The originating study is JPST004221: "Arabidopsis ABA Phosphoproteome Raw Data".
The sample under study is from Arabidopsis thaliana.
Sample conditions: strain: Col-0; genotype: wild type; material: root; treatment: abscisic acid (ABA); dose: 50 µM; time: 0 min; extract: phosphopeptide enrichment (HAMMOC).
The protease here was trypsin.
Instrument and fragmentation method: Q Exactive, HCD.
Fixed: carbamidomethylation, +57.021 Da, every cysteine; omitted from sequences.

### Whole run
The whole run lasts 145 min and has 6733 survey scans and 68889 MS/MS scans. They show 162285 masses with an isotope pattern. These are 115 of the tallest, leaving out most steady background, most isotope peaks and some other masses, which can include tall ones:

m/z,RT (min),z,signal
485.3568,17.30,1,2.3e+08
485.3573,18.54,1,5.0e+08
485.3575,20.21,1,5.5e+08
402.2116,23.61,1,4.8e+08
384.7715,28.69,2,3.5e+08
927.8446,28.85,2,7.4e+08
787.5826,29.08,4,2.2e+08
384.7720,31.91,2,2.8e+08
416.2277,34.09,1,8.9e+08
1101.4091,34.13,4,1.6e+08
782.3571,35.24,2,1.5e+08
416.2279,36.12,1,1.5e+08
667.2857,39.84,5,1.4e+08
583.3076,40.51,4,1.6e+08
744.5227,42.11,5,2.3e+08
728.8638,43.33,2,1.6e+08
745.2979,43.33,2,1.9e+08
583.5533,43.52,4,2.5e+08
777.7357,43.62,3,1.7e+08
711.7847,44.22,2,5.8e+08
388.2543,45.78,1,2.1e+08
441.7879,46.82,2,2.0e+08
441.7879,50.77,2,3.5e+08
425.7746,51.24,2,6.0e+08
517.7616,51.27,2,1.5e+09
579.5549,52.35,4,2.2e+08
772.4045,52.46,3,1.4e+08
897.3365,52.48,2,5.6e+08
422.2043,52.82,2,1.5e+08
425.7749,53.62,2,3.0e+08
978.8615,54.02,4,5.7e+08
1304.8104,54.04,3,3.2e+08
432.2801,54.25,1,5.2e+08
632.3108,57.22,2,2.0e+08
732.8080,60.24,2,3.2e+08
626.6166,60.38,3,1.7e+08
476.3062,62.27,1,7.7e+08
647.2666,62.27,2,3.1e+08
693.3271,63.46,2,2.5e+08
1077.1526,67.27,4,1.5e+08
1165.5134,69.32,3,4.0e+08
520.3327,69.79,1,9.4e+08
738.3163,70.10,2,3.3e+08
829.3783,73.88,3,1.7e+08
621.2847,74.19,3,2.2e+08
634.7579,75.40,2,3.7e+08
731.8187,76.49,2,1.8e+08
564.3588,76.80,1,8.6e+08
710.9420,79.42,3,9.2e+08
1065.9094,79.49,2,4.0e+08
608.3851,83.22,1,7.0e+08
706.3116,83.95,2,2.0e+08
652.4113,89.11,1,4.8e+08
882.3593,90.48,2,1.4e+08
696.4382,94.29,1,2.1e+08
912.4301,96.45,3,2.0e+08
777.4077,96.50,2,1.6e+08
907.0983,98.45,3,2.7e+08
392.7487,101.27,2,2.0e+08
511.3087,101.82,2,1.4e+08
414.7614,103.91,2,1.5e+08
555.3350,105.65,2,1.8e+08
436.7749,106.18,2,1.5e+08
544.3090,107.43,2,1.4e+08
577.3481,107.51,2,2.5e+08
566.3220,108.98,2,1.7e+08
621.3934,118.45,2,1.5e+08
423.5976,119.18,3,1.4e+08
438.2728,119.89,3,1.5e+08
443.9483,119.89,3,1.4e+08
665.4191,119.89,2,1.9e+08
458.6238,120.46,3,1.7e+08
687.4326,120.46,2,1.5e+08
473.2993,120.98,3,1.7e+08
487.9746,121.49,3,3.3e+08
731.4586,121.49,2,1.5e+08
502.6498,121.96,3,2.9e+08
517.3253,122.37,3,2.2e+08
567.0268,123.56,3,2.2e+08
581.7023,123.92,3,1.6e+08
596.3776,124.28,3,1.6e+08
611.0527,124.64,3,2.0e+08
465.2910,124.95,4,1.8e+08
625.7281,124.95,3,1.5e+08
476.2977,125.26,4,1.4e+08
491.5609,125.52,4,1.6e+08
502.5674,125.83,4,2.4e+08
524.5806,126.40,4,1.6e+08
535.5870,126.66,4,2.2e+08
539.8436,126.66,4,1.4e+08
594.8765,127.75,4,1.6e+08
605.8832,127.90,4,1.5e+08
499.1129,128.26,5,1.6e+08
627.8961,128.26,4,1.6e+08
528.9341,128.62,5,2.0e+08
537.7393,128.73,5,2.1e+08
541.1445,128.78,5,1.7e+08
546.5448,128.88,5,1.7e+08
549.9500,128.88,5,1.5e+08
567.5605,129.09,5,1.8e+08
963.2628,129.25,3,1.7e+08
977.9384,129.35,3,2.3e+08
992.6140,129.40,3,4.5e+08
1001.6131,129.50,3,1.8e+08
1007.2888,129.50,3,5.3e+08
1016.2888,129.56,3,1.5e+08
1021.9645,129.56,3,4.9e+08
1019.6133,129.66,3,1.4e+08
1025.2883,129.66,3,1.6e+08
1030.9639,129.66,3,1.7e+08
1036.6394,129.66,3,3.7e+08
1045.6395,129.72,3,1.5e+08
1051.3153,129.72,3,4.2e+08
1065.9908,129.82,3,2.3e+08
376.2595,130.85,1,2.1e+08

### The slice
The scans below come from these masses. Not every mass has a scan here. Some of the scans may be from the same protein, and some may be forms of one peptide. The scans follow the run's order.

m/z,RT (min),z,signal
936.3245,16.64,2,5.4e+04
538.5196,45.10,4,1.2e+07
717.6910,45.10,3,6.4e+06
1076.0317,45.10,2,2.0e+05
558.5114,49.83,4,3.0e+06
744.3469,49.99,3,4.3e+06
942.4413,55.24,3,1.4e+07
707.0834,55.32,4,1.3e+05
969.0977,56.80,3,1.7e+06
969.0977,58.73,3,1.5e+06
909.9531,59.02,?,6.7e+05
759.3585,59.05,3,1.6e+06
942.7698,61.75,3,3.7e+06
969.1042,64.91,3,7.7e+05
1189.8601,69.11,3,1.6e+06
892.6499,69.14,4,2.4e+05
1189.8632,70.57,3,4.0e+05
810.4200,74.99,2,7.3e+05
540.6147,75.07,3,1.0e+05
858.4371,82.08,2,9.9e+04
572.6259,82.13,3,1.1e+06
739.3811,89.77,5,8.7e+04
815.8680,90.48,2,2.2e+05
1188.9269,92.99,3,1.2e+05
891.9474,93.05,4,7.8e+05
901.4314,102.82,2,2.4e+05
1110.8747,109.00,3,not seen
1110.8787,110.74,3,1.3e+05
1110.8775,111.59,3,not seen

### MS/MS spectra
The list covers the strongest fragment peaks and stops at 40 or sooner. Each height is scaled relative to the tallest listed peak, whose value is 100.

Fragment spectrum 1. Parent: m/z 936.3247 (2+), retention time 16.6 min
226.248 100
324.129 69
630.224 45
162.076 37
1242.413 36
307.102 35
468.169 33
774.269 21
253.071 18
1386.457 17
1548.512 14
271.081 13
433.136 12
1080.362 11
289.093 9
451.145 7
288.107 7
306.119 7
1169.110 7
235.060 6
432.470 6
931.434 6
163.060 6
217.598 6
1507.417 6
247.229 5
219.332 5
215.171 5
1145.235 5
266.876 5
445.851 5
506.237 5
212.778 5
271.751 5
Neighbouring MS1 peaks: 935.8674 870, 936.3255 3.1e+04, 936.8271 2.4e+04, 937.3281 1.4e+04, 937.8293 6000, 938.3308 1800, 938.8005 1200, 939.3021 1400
Rank 1: unassigned

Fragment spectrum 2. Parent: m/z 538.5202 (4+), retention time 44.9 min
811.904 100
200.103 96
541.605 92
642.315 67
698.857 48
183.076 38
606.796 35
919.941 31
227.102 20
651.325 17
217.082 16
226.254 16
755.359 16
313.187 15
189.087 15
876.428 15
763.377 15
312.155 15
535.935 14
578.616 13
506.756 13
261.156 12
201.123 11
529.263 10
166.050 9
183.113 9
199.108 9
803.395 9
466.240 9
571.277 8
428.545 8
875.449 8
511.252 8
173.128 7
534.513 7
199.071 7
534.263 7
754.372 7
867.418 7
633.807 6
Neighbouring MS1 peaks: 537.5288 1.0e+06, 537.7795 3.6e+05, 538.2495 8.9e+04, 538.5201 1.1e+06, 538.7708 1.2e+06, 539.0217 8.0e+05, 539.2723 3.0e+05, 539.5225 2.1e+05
Rank 1: AQISEPELAAEHEEVKENK, almost certain
From: Dehydrin COR47 (COR47, P31168)
Peak annotations:
| m/z | ion |
|---|---|
| 811.904 | y14^2 |
| 200.103 | b2 |
| 541.605 | y14^3 |
| 642.315 | y11^2 |
| 698.857 | y12^2 |
| 183.076 | b2-17 |
| 606.796 | y10^2 |
| 919.941 | y16^2 |
| 227.102 | internal-EP |
| 651.325 | y17^3 |
| 217.082 | internal-SE |
| 755.359 | b7 |
| 313.187 | b3 |
| 189.087 | internal-SE-28 |
| 876.428 | y15^2 |
| 763.377 | y13^2 |
| 506.756 | y8^2 |
| 261.156 | y2 |
| 201.123 | internal-IS |
| 529.263 | b5 |
| 183.113 | internal-IS-18 |
| 199.108 | internal-EP-28 |
| 803.395 | y14-17^2 |
| 466.240 | y12^3 |
| 571.277 | y9^2 |
| 428.545 | y11^3 |
| 875.449 | y7 |
| 511.252 | b5-18 |
| 173.128 | internal-IS-28 |
| 534.513 | prec-17^4 isotope |
| 199.071 | internal-SE-18 |
| 534.263 | prec-17^4 |
| 754.372 | y13-18^2 |
| 867.418 | y15-18^2 |
| 633.807 | y11-17^2 |

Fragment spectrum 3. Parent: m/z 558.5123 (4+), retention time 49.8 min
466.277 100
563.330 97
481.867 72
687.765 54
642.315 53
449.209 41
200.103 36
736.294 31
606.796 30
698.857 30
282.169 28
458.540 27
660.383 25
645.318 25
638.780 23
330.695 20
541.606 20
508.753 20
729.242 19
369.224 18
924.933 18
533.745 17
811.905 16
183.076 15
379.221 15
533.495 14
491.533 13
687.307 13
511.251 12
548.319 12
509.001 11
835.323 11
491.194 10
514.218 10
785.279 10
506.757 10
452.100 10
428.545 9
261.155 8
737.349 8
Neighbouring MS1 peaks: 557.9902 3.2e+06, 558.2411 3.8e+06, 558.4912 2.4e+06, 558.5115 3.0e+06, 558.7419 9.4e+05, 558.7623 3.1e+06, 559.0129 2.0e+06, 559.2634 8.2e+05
Relative to scan 2, the neutral mass is about 79.97 Da heavier. Shared peaks include scan 2's y2, y8^2, y10^2, y11^2, y11^3, y12^2, y14^2 and y14^3. Moved by the same mass: scan 2's b7 to 835.323.
Rank 1: AQIS(ph)EPELAAEHEEVKENK, highly likely
From: Dehydrin COR47 (COR47, P31168)
Peak annotations:
| m/z | ion |
|---|---|
| 642.315 | y11^2 |
| 200.103 | b2 |
| 606.796 | y10^2 |
| 698.857 | y12^2 |
| 541.606 | y14^3 |
| 811.905 | y14^2 |
| 183.076 | b2-17 |
| 511.251 | b5-98 |
| 835.323 | b7 |
| 506.757 | y8^2 |
| 428.545 | y11^3 |
| 261.155 | y2 |
| 737.349 | b7-98 |

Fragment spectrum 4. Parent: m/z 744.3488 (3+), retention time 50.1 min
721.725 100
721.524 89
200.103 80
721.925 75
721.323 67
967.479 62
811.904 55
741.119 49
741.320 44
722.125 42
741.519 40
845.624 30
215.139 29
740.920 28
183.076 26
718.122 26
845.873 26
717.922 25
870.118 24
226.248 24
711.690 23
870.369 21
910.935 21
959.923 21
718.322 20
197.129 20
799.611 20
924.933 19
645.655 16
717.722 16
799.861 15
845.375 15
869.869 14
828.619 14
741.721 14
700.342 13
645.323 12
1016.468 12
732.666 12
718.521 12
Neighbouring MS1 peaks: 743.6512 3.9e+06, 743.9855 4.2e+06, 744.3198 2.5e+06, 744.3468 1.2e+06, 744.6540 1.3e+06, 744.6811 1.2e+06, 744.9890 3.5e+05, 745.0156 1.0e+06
Compared with scan 2, this peptide measures about 79.97 Da heavier. The peaks in common include scan 2's b2 and y14^2. Moved by the same mass, divided by the ion's charge: that scan's y16^2 to 959.923.
Rank 1: AQIS(ph)EPELAAEHEEVKENK, about even
From: Dehydrin COR47 (COR47, P31168), if the peptide is right
Peak annotations:
| m/z | ion |
|---|---|
| 200.103 | b2 |
| 967.479 | y17-98^2 |
| 811.904 | y14^2 |
| 183.076 | b2-17 |
| 711.690 | prec-98^3 |
| 910.935 | y16-98^2 |
| 959.923 | y16^2 |
| 1016.468 | y17^2 |

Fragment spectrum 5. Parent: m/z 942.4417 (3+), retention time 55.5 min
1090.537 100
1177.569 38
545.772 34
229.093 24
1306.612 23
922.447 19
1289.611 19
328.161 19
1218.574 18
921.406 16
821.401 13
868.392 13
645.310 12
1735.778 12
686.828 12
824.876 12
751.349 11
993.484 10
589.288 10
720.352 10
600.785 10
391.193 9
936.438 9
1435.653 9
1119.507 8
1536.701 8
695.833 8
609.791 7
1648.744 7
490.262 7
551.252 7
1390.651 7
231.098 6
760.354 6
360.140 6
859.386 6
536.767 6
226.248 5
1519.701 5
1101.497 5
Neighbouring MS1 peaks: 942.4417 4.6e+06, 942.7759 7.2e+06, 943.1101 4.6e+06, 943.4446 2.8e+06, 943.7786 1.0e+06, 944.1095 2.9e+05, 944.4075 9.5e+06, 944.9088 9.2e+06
Rank 1: NNVPEHETPTVATEESPATTTEVTDR, almost certain
From: Dehydrin COR47 (COR47, P31168)
Peak annotations:
| m/z | ion |
|---|---|
| 1090.537 | y10 |
| 1177.569 | y11 |
| 545.772 | y10^2 |
| 229.093 | b2 |
| 1306.612 | y12 |
| 922.447 | y8 |
| 1289.611 | b12 |
| 328.161 | b3 |
| 1218.574 | b11 |
| 921.406 | b8 |
| 821.401 | y7 |
| 868.392 | b16^2 |
| 645.310 | b12^2 |
| 1735.778 | b16 |
| 686.828 | b13-18^2 |
| 824.876 | b15^2 |
| 751.349 | b14-18^2 |
| 993.484 | y9 |
| 589.288 | y11^2 |
| 720.352 | y6 |
| 600.785 | b11-18^2 |
| 391.193 | y3 |
| 936.438 | prec-18^3 |
| 1435.653 | y13 |
| 1119.507 | b10 |
| 1536.701 | y14 |
| 695.833 | b13^2 |
| 609.791 | b11^2 |
| 1648.744 | b15 |
| 490.262 | y4 |
| 551.252 | b10-18^2 |
| 1390.651 | b13 |
| 231.098 | internal-ET |
| 760.354 | b14^2 |
| 360.140 | internal-TEE |
| 859.386 | b16-18^2 |
| 536.767 | y10-18^2 |
| 1519.701 | b14 |
| 1101.497 | b10-18 |

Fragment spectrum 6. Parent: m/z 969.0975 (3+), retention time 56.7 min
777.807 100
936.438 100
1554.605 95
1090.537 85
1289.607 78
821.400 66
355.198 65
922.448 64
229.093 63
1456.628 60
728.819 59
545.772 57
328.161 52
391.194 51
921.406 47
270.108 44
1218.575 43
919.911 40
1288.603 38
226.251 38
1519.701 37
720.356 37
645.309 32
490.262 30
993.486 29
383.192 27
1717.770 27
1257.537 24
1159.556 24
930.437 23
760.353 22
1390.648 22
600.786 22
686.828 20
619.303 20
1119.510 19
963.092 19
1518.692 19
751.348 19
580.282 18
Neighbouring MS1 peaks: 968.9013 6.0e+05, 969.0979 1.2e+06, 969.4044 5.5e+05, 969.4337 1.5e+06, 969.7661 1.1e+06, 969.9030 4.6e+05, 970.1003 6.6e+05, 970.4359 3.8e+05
Relative to scan 5, this peptide measures about 79.97 Da heavier. The peaks in common include scan 5's y3, y4, y6, y7, y8, y9, y10 and y10^2. Moved by the same mass: scan 5's y11 to 1257.537.
Rank 1: NNVPEHETPTVATEES(ph)PATTTEVTDR, almost certain
From: Dehydrin COR47 (COR47, P31168)
Peak annotations:
| m/z | ion |
|---|---|
| 936.438 | prec-98^3 |
| 1090.537 | y10 |
| 1289.607 | b12 |
| 821.400 | y7 |
| 922.448 | y8 |
| 229.093 | b2 |
| 545.772 | y10^2 |
| 328.161 | b3 |
| 391.194 | y3 |
| 921.406 | b8 |
| 1218.575 | b11 |
| 1288.603 | y12-98 |
| 1519.701 | b14 |
| 720.356 | y6 |
| 645.309 | b12^2 |
| 490.262 | y4 |
| 993.486 | y9 |
| 1717.770 | b16-98 |
| 1257.537 | y11 |
| 1159.556 | y11-98 |
| 760.353 | b14^2 |
| 1390.648 | b13 |
| 600.786 | b11-18^2 |
| 686.828 | b13-18^2 |
| 619.303 | y5 |
| 1119.510 | b10 |
| 963.092 | prec-18^3 |
| 1518.692 | y14-98 |
| 751.348 | b14-18^2 |
| 580.282 | y11-98^2 |

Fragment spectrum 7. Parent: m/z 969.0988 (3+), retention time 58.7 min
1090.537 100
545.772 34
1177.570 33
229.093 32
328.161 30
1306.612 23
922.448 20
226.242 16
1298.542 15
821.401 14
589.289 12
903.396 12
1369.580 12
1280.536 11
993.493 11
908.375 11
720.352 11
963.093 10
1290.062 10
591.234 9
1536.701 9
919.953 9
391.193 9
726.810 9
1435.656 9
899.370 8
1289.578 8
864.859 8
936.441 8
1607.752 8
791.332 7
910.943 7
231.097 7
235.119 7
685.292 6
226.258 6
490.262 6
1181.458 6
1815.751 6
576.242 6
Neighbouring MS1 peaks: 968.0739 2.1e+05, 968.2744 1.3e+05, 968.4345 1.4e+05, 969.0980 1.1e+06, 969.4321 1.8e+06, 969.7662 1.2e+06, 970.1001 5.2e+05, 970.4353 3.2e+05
The same precursor as scan 6, but 2 min later. A modification may sit on another residue here, which would move the fragments between the two sites. Shared peaks include scan 6's y3, y4, y6, y7, y8, y9, y10 and y10^2.
Rank 1: NNVPEHET(ph)PTVATEESPATTTEVTDR, almost certain
From: Dehydrin COR47 (COR47, P31168)
Peak annotations:
| m/z | ion |
|---|---|
| 1090.537 | y10 |
| 545.772 | y10^2 |
| 1177.570 | y11 |
| 229.093 | b2 |
| 328.161 | b3 |
| 1306.612 | y12 |
| 922.448 | y8 |
| 1298.542 | b11 |
| 821.401 | y7 |
| 589.289 | y11^2 |
| 903.396 | b8-98 |
| 1369.580 | b12 |
| 1280.536 | b11-18 |
| 993.493 | y9 |
| 908.375 | b16^2 |
| 720.352 | y6 |
| 963.093 | prec-18^3 |
| 591.234 | b10-18^2 |
| 1536.701 | y14 |
| 391.193 | y3 |
| 726.810 | b13-18^2 |
| 1435.656 | y13 |
| 899.370 | b16-18^2 |
| 864.859 | b15^2 |
| 936.441 | prec-98^3 |
| 1607.752 | y15 |
| 791.332 | b14-18^2 |
| 231.097 | internal-TE |
| 685.292 | b12^2 |
| 490.262 | y4 |
| 1181.458 | b10-18 |
| 1815.751 | b16 |

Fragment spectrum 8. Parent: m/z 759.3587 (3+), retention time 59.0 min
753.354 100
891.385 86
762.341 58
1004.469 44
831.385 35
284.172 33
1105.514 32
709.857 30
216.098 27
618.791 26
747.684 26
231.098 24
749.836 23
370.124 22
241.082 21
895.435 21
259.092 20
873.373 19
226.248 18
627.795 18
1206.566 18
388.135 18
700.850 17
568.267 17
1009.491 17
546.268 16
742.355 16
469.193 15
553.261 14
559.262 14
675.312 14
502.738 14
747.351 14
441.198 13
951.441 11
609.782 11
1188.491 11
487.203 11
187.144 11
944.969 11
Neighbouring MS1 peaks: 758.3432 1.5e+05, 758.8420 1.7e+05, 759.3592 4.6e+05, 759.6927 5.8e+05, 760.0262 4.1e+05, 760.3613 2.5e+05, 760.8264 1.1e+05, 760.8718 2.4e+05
Rank 1: EEEVKPQETTTLESEFDHK, almost certain
From: Dehydrin COR47 (COR47, P31168)
Peak annotations:
| m/z | ion |
|---|---|
| 753.354 | prec-18^3 |
| 891.385 | y7 |
| 762.341 | y6 |
| 1004.469 | y8 |
| 831.385 | y14^2 |
| 284.172 | y2 |
| 1105.514 | y9 |
| 231.098 | a2 |
| 370.124 | b3-18 |
| 241.082 | b2-18 |
| 895.435 | y15^2 |
| 259.092 | b2 |
| 873.373 | y7-18 |
| 627.795 | b11-18^2 |
| 1206.566 | y10 |
| 388.135 | b3 |
| 1009.491 | y17^2 |
| 546.268 | y4 |
| 469.193 | b4-18 |
| 553.261 | y9^2 |
| 675.312 | y5 |
| 502.738 | y8^2 |
| 951.441 | b8-18 |
| 487.203 | b4 |
| 944.969 | y16^2 |

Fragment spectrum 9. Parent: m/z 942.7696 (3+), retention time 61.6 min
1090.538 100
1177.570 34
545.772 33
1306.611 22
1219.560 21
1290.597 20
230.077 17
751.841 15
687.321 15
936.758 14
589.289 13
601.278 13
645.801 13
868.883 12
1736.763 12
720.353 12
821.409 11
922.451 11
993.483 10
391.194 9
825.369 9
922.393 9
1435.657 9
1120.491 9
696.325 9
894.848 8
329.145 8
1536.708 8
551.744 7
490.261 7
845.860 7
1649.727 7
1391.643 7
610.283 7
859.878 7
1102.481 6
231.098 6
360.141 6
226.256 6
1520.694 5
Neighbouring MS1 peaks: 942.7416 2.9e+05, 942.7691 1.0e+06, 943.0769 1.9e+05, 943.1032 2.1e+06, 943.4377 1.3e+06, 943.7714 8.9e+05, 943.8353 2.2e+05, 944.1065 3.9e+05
Against scan 5, this peptide measures about 0.98 Da heavier. The peaks in common include that scan's y9, y10, y10^2, y11, y11^2, y12, y13 and y14. Shifted by that mass: scan 5's b2 to 230.077, b3 to 329.145, b8 to 922.393, b10 to 1120.491, b11 to 1219.560.
Rank 1: N(deam)NVPEHETPTVATEESPATTTEVTDR, about even or NN(deam)VPEHETPTVATEESPATTTEVTDR, about even
These differ only in where the modification sits.
From: Dehydrin COR47 (COR47, P31168)
Peak annotations, taking the likeliest candidate:
| m/z | ion |
|---|---|
| 1090.538 | y10 |
| 1177.570 | y11 |
| 545.772 | y10^2 |
| 1306.611 | y12 |
| 1219.560 | b11 |
| 1290.597 | b12 |
| 230.077 | b2 |
| 751.841 | b14-18^2 |
| 687.321 | b13-18^2 |
| 936.758 | prec-18^3 |
| 589.289 | y11^2 |
| 601.278 | b11-18^2 |
| 645.801 | b12^2 |
| 868.883 | b16^2 |
| 1736.763 | b16 |
| 720.353 | y6 |
| 922.451 | y8 |
| 993.483 | y9 |
| 391.194 | y3 |
| 825.369 | b15^2 |
| 922.393 | b8 |
| 1435.657 | y13 |
| 1120.491 | b10 |
| 696.325 | b13^2 |
| 329.145 | b3 |
| 1536.708 | y14 |
| 551.744 | b10-18^2 |
| 490.261 | y4 |
| 1649.727 | b15 |
| 1391.643 | b13 |
| 610.283 | b11^2 |
| 859.878 | b16-18^2 |
| 1102.481 | b10-18 |
| 231.098 | internal-ET |
| 360.141 | internal-TEE |
| 1520.694 | b14 |

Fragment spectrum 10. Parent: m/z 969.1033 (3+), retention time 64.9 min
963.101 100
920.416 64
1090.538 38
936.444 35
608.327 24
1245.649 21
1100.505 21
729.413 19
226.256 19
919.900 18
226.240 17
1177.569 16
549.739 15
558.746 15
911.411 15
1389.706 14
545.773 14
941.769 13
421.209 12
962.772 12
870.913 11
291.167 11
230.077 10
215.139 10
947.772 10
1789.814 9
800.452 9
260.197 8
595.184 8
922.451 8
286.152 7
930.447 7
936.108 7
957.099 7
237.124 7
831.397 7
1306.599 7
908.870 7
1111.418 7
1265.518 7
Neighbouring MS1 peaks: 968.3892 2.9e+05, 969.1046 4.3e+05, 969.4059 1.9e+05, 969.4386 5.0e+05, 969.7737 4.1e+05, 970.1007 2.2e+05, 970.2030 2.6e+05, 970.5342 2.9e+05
Rank 1: NNVPEHET(ph)PTVATEESPATTTEVTDR, about even or NNVPEHETPT(ph)VATEESPATTTEVTDR, less likely or NNVPEHETPTVAT(ph)EESPATTTEVTDR, less likely
These differ only in where the modification sits.
From: Dehydrin COR47 (COR47, P31168), if the peptide is right
Peak annotations, taking the likeliest candidate:
| m/z | ion |
|---|---|
| 963.101 | prec-18^3 |
| 1090.538 | y10 |
| 936.444 | prec-98^3 |
| 1177.569 | y11 |
| 545.773 | y10^2 |
| 922.451 | y8 |
| 237.124 | y4-17^2 |

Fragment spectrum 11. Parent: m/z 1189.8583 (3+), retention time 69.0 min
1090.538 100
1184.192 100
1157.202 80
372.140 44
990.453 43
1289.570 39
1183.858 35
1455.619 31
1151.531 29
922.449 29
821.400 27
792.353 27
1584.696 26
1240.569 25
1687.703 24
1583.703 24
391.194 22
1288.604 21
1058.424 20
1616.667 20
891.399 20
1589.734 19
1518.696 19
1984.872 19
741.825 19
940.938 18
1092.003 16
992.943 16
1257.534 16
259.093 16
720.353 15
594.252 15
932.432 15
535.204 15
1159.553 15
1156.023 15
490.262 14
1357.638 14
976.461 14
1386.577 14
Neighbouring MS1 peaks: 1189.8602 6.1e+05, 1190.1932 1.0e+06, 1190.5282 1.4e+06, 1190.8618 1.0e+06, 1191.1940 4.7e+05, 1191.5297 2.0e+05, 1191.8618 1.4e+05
Compared with scan 7, this peptide measures about 662.28 Da heavier. Recurring here: that scan's y3, y4, y6, y7, y8 and y10. Shifted by that mass: scan 7's b3 to 990.453 (b8 here).
Rank 1: (ac)-AEEYKNNVPEHETPTVATEES(ph)PATTTEVTDR, almost certain
From: Dehydrin COR47 (COR47, P31168)
Peak annotations:
| m/z | ion |
|---|---|
| 1090.538 | y10 |
| 1184.192 | prec-17^3 |
| 1157.202 | prec-98^3 |
| 372.140 | b3 |
| 990.453 | b8 |
| 1289.570 | y23^2 |
| 1183.858 | prec-18^3 |
| 922.449 | y8 |
| 821.400 | y7 |
| 792.353 | b13^2 |
| 1584.696 | b13 isotope |
| 1240.569 | y23-98^2 |
| 1687.703 | y15 |
| 1583.703 | b13 |
| 391.194 | y3 |
| 1288.604 | y12-98 |
| 1616.667 | y14 |
| 1589.734 | y15-98 |
| 1518.696 | y14-98 |
| 1984.872 | y18 |
| 741.825 | b12^2 |
| 940.938 | b16^2 |
| 992.943 | y18^2 |
| 1257.534 | y11 |
| 259.093 | internal-EE |
| 720.353 | y6 |
| 594.252 | internal-PEHET |
| 932.432 | b16-17^2 |
| 535.204 | b4 |
| 1159.553 | y11-98 |
| 1156.023 | b20^2 |
| 490.262 | y4 |
| 976.461 | b17^2 |
| 1386.577 | y12 |

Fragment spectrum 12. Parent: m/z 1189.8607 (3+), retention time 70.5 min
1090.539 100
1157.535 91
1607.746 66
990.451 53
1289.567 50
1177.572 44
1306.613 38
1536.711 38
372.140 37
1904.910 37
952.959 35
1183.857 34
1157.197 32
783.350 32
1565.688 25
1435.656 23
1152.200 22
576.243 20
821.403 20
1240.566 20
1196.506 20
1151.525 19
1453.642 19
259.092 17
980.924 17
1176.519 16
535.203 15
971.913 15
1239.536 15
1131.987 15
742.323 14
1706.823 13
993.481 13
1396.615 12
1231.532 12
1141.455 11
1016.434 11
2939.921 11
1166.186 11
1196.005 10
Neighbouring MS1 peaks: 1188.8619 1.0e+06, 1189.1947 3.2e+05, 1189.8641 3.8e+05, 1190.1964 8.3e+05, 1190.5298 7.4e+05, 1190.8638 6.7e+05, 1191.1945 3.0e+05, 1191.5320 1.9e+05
Same precursor as scan 11, but 2 min later. A modification may sit on another residue here, which would move the fragments between the two sites. Shared peaks include that scan's b3, b4, b8, y7, y10 and y23^2.
Rank 1: (ac)-AEEYKNNVPEHET(ph)PTVATEESPATTTEVTDR, highly likely
From: Dehydrin COR47 (COR47, P31168)
Peak annotations:
| m/z | ion |
|---|---|
| 1090.539 | y10 |
| 1157.535 | prec-98^3 isotope |
| 1607.746 | y15 |
| 990.451 | b8 |
| 1289.567 | y23^2 |
| 1177.572 | y11 |
| 1306.613 | y12 |
| 1536.711 | y14 |
| 372.140 | b3 |
| 1904.910 | y18 |
| 952.959 | y18^2 |
| 1183.857 | prec-18^3 |
| 1157.197 | prec-98^3 |
| 783.350 | b13-98^2 |
| 1565.688 | b13-98 |
| 1435.656 | y13 |
| 821.403 | y7 |
| 1240.566 | y23-98^2 |
| 1196.506 | b20^2 isotope |
| 259.092 | internal-EE |
| 980.924 | b16^2 |
| 1176.519 | y21^2 |
| 535.203 | b4 |
| 971.913 | b16-18^2 |
| 1239.536 | b21^2 |
| 1706.823 | y16 |
| 993.481 | y9 |
| 1016.434 | b17^2 |
| 1196.005 | b20^2 |

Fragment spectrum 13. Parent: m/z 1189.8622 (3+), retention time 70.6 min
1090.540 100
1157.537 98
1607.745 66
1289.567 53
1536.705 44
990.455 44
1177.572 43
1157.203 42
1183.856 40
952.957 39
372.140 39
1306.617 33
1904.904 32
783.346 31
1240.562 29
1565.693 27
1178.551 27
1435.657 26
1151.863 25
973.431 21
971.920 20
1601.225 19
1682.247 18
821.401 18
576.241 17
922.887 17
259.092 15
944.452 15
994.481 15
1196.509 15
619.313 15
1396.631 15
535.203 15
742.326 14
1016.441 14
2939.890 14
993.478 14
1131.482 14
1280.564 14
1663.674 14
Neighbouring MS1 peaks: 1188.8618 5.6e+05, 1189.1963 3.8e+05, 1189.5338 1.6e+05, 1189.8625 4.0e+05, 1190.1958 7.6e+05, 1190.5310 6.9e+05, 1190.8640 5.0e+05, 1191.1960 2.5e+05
Same precursor as scan 12 and at about the same time. Recurring here: scan 12's y11, y12, y13, y14, y15, y18, y18^2 and y23^2.
Rank 1: (ac)-AEEYKNNVPEHET(ph)PTVATEESPATTTEVTDR, highly likely
From: Dehydrin COR47 (COR47, P31168)
Peak annotations:
| m/z | ion |
|---|---|
| 1090.540 | y10 |
| 1157.537 | prec-98^3 isotope |
| 1607.745 | y15 |
| 1289.567 | y23^2 |
| 1536.705 | y14 |
| 990.455 | b8 |
| 1177.572 | y11 |
| 1157.203 | prec-98^3 |
| 1183.856 | prec-18^3 |
| 952.957 | y18^2 |
| 372.140 | b3 |
| 1306.617 | y12 |
| 1904.904 | y18 |
| 783.346 | b13-98^2 |
| 1565.693 | b13-98 |
| 1435.657 | y13 |
| 973.431 | b8-17 |
| 971.920 | b16-18^2 |
| 821.401 | y7 |
| 259.092 | internal-EE |
| 944.452 | y18-17^2 |
| 994.481 | y19-98^2 |
| 619.313 | y5 |
| 535.203 | b4 |
| 1016.441 | b17^2 |
| 993.478 | y9 |
| 1131.482 | b19^2 |
| 1280.564 | y23-18^2 |
| 1663.674 | b13 |

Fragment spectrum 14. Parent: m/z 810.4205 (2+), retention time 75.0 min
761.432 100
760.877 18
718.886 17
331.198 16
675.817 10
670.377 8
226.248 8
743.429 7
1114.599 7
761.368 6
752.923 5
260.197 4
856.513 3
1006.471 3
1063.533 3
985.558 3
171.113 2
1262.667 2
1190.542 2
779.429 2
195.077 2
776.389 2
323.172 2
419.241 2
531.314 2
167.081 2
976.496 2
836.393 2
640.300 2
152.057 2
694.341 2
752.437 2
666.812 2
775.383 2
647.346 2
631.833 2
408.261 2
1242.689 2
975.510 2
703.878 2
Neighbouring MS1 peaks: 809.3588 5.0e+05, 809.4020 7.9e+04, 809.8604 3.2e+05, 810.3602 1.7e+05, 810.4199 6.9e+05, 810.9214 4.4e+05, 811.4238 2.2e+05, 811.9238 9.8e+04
Rank 1: LS(ph)PKEELPVSAEIK, almost certain
From: Transcriptional adapter ADA2a (ADA2A, Q9SFD5)
Peak annotations:
| m/z | ion |
|---|---|
| 761.432 | prec-98^2 |
| 670.377 | y12^2 |
| 743.429 | y7 |
| 1114.599 | y10 |
| 260.197 | y2 |
| 856.513 | y8 |
| 985.558 | y9 |
| 1262.667 | b12-98 |
| 779.429 | b7-98 |
| 631.833 | b12-98^2 |
| 408.261 | b4-98 |
| 1242.689 | y11 |

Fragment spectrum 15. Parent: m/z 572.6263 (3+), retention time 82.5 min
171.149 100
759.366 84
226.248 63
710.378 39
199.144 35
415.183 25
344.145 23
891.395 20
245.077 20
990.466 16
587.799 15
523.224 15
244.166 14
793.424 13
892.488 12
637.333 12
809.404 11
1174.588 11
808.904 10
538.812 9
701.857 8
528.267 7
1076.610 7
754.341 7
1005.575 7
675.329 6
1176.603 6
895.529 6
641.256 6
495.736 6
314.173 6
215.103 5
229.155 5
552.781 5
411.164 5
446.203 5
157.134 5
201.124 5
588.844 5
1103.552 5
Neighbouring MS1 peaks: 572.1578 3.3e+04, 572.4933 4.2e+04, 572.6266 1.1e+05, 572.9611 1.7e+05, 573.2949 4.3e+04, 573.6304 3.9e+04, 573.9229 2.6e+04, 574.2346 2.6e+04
Rank 1: VVDEVAIVHLTES(ph)PK, almost certain
From: RRM domain-containing protein (C24_LOCUS24749, A0A5S9YBN2)
Peak annotations:
| m/z | ion |
|---|---|
| 171.149 | a2 |
| 759.366 | y13^2 |
| 710.378 | y13-98^2 |
| 199.144 | b2 |
| 415.183 | internal-DEVA |
| 344.145 | internal-VDE |
| 891.395 | y7 |
| 245.077 | internal-DE |
| 990.466 | y8 |
| 587.799 | y10^2 |
| 244.166 | y2 |
| 793.424 | y7-98 |
| 892.488 | y8-98 |
| 637.333 | y11^2 |
| 809.404 | y14^2 isotope |
| 1174.588 | y10 |
| 808.904 | y14^2 |
| 538.812 | y10-98^2 |
| 701.857 | y12^2 |
| 1076.610 | y10-98 |
| 754.341 | y6 |
| 1005.575 | y9-98 |
| 641.256 | y5 |
| 495.736 | y8^2 |
| 314.173 | b3 |
| 215.103 | internal-VD |
| 411.164 | y3 |
| 446.203 | y7^2 |
| 588.844 | b11^2 |
| 1103.552 | y9 |

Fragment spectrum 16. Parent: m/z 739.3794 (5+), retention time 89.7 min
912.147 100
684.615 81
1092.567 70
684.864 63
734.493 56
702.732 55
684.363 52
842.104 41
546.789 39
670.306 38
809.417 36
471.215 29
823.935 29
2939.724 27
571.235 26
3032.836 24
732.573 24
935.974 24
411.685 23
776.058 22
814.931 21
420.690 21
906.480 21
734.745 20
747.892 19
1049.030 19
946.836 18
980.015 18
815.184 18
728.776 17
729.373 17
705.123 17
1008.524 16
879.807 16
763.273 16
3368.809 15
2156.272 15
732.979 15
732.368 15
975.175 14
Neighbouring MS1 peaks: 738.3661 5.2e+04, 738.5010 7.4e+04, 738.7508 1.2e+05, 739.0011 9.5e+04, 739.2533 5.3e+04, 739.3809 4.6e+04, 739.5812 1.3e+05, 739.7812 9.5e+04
Rank 1: AEDSPAVTSTPLVVTEHPVEPTTELPVEHPEEKK, about even
From: Dehydrin COR47 (COR47, P31168), if the peptide is right
Peak annotations:
| m/z | ion |
|---|---|
| 912.147 | y24^3 |
| 1092.567 | y9 |
| 842.104 | y22^3 |
| 546.789 | y9^2 |
| 670.306 | b7 |
| 571.235 | b6 |
| 776.058 | y20^3 |
| 980.015 | y17^2 |
| 1008.524 | y27^3 |
| 879.807 | y23^3 |

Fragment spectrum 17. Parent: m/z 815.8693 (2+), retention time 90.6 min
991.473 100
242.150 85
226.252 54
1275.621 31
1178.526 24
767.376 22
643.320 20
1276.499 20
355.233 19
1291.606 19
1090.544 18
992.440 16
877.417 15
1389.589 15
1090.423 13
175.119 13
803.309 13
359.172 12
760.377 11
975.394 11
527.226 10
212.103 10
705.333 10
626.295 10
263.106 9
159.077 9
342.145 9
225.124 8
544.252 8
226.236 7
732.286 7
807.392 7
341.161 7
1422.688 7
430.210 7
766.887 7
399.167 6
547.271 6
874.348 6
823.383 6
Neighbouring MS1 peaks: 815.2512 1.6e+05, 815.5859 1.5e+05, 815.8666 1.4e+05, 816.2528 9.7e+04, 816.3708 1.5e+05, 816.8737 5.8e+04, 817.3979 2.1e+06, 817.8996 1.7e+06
Rank 1: LQIWDTAGQES(ph)FR, almost certain
From: Ras-related protein RABB1a (RABB1A, O23561) (or a close relative)
Peak annotations:
| m/z | ion |
|---|---|
| 242.150 | b2 |
| 1178.526 | y10-98 |
| 1276.499 | y10 |
| 355.233 | b3 |
| 1291.606 | y11-98 |
| 992.440 | y9-98 |
| 877.417 | y8-98 |
| 1389.589 | y11 |
| 1090.423 | y9 |
| 175.119 | y1 |
| 803.309 | y6 |
| 975.394 | y8 |
| 705.333 | y6-98 |
| 225.124 | b2-17 |
| 874.348 | y7 |

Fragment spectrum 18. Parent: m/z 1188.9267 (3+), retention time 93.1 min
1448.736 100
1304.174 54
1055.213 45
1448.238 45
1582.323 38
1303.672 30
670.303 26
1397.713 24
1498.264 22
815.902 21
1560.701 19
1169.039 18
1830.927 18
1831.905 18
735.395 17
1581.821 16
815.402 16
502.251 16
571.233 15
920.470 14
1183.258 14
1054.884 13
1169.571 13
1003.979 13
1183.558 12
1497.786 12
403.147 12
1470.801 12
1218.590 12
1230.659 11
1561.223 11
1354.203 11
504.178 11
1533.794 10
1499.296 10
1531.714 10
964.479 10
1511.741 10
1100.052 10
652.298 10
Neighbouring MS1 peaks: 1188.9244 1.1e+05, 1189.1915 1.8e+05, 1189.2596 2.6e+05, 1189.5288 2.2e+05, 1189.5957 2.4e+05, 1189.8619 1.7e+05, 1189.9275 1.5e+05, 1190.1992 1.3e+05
Rank 1: AEDSPAVTSTPLVVTEHPVEPTTELPVEHPEEK, highly likely
From: Dehydrin COR47 (COR47, P31168)
Peak annotations:
| m/z | ion |
|---|---|
| 1448.736 | y26^2 isotope |
| 1304.174 | y23^2 isotope |
| 1448.238 | y26^2 |
| 1582.323 | y29^2 isotope |
| 1303.672 | y23^2 |
| 670.303 | b7 |
| 1397.713 | y25^2 |
| 1830.927 | y16 |
| 1831.905 | b18 |
| 1581.821 | y29^2 |
| 502.251 | y4 |
| 571.233 | b6 |
| 1183.258 | prec-17^3 |
| 1169.571 | b12 |
| 1497.786 | y27^2 |
| 403.147 | b4 |
| 1354.203 | y24^2 |
| 964.479 | y8 |
| 652.298 | b7-18 |

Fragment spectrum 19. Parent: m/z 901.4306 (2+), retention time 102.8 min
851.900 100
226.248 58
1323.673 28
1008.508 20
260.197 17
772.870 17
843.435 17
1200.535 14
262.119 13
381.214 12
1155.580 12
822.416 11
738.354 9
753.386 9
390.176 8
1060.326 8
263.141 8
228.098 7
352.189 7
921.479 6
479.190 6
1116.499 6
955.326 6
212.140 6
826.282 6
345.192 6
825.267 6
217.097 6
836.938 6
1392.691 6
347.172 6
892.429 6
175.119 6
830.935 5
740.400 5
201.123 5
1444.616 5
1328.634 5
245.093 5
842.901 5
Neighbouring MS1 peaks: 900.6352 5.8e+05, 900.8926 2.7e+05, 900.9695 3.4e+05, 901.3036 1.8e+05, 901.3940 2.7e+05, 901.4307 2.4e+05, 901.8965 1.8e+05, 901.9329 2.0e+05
Rank 1: TPLS(ph)PAFSVTSQSPFR, highly likely
From: Transcription factor bHLH153 (BHLH153, Q7XJU2)
Peak annotations:
| m/z | ion |
|---|---|
| 1323.673 | y12 |
| 1008.508 | y9 |
| 381.214 | b4-98 |
| 1155.580 | y10 |
| 822.416 | y7 |
| 753.386 | y14-98^2 |
| 921.479 | y8 |
| 479.190 | b4 |
| 1392.691 | y13-98 |
| 892.429 | prec-18^2 |
| 175.119 | y1 |

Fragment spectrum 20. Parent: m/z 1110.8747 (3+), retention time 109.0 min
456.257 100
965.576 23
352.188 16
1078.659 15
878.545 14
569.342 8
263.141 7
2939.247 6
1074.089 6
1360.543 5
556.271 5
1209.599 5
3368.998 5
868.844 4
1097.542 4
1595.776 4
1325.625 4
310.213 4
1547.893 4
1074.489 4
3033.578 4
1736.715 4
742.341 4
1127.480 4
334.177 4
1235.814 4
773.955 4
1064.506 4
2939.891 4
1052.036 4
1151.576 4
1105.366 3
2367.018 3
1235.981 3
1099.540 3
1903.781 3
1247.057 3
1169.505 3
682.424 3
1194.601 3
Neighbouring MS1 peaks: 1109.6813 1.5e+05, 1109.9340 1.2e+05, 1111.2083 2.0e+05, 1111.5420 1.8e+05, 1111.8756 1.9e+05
Rank 1: SQSGPVDATTSSSPLSDS(ph)PSGNLISPVLIPPSR, less likely or SQSGPVDATTSSS(ph)PLSDSPSGNLISPVLIPPSR, less likely or SQSGPVDATTSS(ph)SPLSDSPSGNLISPVLIPPSR, less likely or SQSGPVDATTSSSPLS(ph)DSPSGNLISPVLIPPSR, less likely
These differ only in where the modification sits.
From: Translation initiation factor eIF2B subunit delta (F27K7.2, Q9M999), if the peptide is right
Peak annotations, taking the likeliest candidate:
| m/z | ion |
|---|---|
| 456.257 | y4 |
| 965.576 | y9 |
| 1078.659 | y10 |
| 878.545 | y8 |
| 569.342 | y5 |
| 556.271 | b6 |
| 310.213 | internal-PVL |
| 742.341 | b8 |
| 773.955 | y15^2 |
| 682.424 | y6 |

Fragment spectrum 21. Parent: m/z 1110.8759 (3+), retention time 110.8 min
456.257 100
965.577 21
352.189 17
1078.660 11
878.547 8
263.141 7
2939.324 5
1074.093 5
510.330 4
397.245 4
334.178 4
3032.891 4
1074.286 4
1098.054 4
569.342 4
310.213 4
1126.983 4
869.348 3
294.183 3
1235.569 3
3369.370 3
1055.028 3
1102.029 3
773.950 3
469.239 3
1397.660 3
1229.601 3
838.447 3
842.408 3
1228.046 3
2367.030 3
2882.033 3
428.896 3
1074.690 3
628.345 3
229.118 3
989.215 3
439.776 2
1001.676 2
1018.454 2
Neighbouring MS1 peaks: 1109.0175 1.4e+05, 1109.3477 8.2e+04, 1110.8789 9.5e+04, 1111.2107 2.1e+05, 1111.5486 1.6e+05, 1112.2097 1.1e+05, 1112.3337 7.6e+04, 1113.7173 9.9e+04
Rank 1: SQSGPVDATTSSS(ph)PLSDSPSGNLISPVLIPPSR, less likely or S(ph)QSGPVDATTSSSPLSDSPSGNLISPVLIPPSR, less likely or SQS(ph)GPVDATTSSSPLSDSPSGNLISPVLIPPSR, less likely or SQSGPVDATTSSSPLSDS(ph)PSGNLISPVLIPPSR, less likely
These differ only in where the modification sits.
From: Translation initiation factor eIF2B subunit delta (F27K7.2, Q9M999), if the peptide is right
Peak annotations, taking the likeliest candidate:
| m/z | ion |
|---|---|
| 456.257 | y4 |
| 965.577 | y9 |
| 1078.660 | y10 |
| 878.547 | y8 |
| 397.245 | internal-ISPV |
| 1098.054 | y21-18^2 |
| 569.342 | y5 |
| 310.213 | internal-PVL |
| 773.950 | y15^2 |
| 469.239 | internal-PSGNL |
| 1397.660 | b15-98 |
| 439.776 | y8^2 |

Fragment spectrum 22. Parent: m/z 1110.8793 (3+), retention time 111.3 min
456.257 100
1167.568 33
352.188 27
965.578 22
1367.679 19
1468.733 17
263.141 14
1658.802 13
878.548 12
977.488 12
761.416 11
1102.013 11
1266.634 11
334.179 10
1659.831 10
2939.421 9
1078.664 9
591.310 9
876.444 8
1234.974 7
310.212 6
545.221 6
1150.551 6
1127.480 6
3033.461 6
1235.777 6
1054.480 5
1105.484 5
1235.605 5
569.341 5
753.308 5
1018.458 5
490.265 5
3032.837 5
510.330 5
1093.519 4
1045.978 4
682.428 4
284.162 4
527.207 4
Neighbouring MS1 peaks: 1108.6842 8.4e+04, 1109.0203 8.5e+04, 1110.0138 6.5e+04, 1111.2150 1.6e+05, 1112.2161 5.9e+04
Rank 1: S(ph)QSGPVDATTSSSPLSDSPSGNLISPVLIPPSR, less likely or SQSGPVDATTSSSPLSDS(ph)PSGNLISPVLIPPSR, less likely or SQSGPVDATTSSS(ph)PLSDSPSGNLISPVLIPPSR, less likely or SQS(ph)GPVDATTSSSPLSDSPSGNLISPVLIPPSR, less likely
These differ only in where the modification sits.
From: Translation initiation factor eIF2B subunit delta (F27K7.2, Q9M999), if the peptide is right
Peak annotations, taking the likeliest candidate:
| m/z | ion |
|---|---|
| 456.257 | y4 |
| 965.578 | y9 |
| 878.548 | y8 |
| 1078.664 | y10 |
| 310.212 | internal-PVL |
| 569.341 | y5 |
| 682.428 | y6 |
| 284.162 | internal-SPV |

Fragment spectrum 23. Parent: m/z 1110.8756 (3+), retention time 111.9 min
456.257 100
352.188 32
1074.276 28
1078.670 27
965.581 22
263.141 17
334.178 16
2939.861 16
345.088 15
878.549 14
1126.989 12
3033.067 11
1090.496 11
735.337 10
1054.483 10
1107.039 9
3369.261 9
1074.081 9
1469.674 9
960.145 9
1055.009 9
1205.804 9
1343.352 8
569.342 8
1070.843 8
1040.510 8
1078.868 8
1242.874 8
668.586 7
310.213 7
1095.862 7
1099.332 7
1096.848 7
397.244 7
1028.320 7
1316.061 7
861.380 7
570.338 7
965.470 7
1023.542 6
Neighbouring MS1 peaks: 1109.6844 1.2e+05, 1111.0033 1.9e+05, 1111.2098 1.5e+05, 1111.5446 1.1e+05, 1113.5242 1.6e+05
Rank 1: S(ph)QSGPVDATTSSSPLSDSPSGNLISPVLIPPSR, less likely or SQSGPVDATTSSSPLSDS(ph)PSGNLISPVLIPPSR, less likely or SQSGPVDATTSSS(ph)PLSDSPSGNLISPVLIPPSR, less likely or SQS(ph)GPVDATTSSSPLSDSPSGNLISPVLIPPSR, less likely
These differ only in where the modification sits.
From: Translation initiation factor eIF2B subunit delta (F27K7.2, Q9M999), if the peptide is right
Peak annotations, taking the likeliest candidate:
| m/z | ion |
|---|---|
| 456.257 | y4 |
| 1078.670 | y10 |
| 965.581 | y9 |
| 878.549 | y8 |
| 569.342 | y5 |
| 310.213 | internal-PVL |
| 397.244 | internal-ISPV |

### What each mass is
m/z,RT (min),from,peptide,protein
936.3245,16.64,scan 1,unknown,-
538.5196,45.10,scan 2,AQISEPELAAEHEEVKENK,COR47
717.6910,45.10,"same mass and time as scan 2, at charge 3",AQISEPELAAEHEEVKENK,COR47
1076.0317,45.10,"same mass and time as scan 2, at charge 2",AQISEPELAAEHEEVKENK,COR47
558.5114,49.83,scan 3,AQIS(ph)EPELAAEHEEVKENK,COR47
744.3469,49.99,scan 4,AQIS(ph)EPELAAEHEEVKENK (uncertain),"COR47, if the peptide is right"
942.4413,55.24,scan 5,NNVPEHETPTVATEESPATTTEVTDR,COR47
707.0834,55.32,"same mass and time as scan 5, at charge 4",NNVPEHETPTVATEESPATTTEVTDR,COR47
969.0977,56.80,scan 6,NNVPEHETPTVATEES(ph)PATTTEVTDR,COR47
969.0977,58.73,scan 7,NNVPEHET(ph)PTVATEESPATTTEVTDR,COR47
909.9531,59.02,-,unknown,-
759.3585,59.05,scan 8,EEEVKPQETTTLESEFDHK,COR47
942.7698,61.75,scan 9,N(deam)NVPEHETPTVATEESPATTTEVTDR (site uncertain),COR47
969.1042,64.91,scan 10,NNVPEHET(ph)PTVATEESPATTTEVTDR (only a guess),"COR47, if the peptide is right"
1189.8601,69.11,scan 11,(ac)-AEEYKNNVPEHETPTVATEES(ph)PATTTEVTDR,COR47
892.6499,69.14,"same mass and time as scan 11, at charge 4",(ac)-AEEYKNNVPEHETPTVATEES(ph)PATTTEVTDR,COR47
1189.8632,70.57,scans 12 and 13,(ac)-AEEYKNNVPEHET(ph)PTVATEESPATTTEVTDR,COR47
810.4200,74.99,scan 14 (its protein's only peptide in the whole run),LS(ph)PKEELPVSAEIK,ADA2A (rests on one peptide)
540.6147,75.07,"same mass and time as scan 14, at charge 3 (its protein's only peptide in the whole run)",LS(ph)PKEELPVSAEIK,ADA2A (rests on one peptide)
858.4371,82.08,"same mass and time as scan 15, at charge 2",VVDEVAIVHLTES(ph)PK,RRM domain-containing protein (A0A5S9YBN2)
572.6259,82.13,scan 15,VVDEVAIVHLTES(ph)PK,RRM domain-containing protein (A0A5S9YBN2)
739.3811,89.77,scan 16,AEDSPAVTSTPLVVTEHPVEPTTELPVEHPEEKK (uncertain),"COR47, if the peptide is right"
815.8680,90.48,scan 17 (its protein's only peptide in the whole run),LQIWDTAGQES(ph)FR,RABB1A (or a close relative) (rests on one peptide)
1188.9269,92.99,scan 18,AEDSPAVTSTPLVVTEHPVEPTTELPVEHPEEK,COR47
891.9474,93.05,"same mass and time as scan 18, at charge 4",AEDSPAVTSTPLVVTEHPVEPTTELPVEHPEEK,COR47
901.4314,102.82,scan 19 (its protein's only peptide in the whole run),TPLS(ph)PAFSVTSQSPFR,BHLH153 (rests on one peptide)
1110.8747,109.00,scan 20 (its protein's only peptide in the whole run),SQSGPVDATTSSSPLSDS(ph)PSGNLISPVLIPPSR (only a guess),"F27K7.2, if the peptide is right (rests on one peptide)"
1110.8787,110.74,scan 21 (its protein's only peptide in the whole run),SQSGPVDATTSSS(ph)PLSDSPSGNLISPVLIPPSR (only a guess),"F27K7.2, if the peptide is right (rests on one peptide)"
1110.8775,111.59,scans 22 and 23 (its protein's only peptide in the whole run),S(ph)QSGPVDATTSSSPLSDSPSGNLISPVLIPPSR (only a guess),"F27K7.2, if the peptide is right (rests on one peptide)"

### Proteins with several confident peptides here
- Scans 2, 3, 5, 6, 7, 8, 9, 11, 12, 13 and 18: 5 peptides of Dehydrin COR47 (COR47, P31168). These scans cover residues 2-32, 42-79 and 202-234 of its 265 residues. Scans 4, 10 and 16 may belong here too.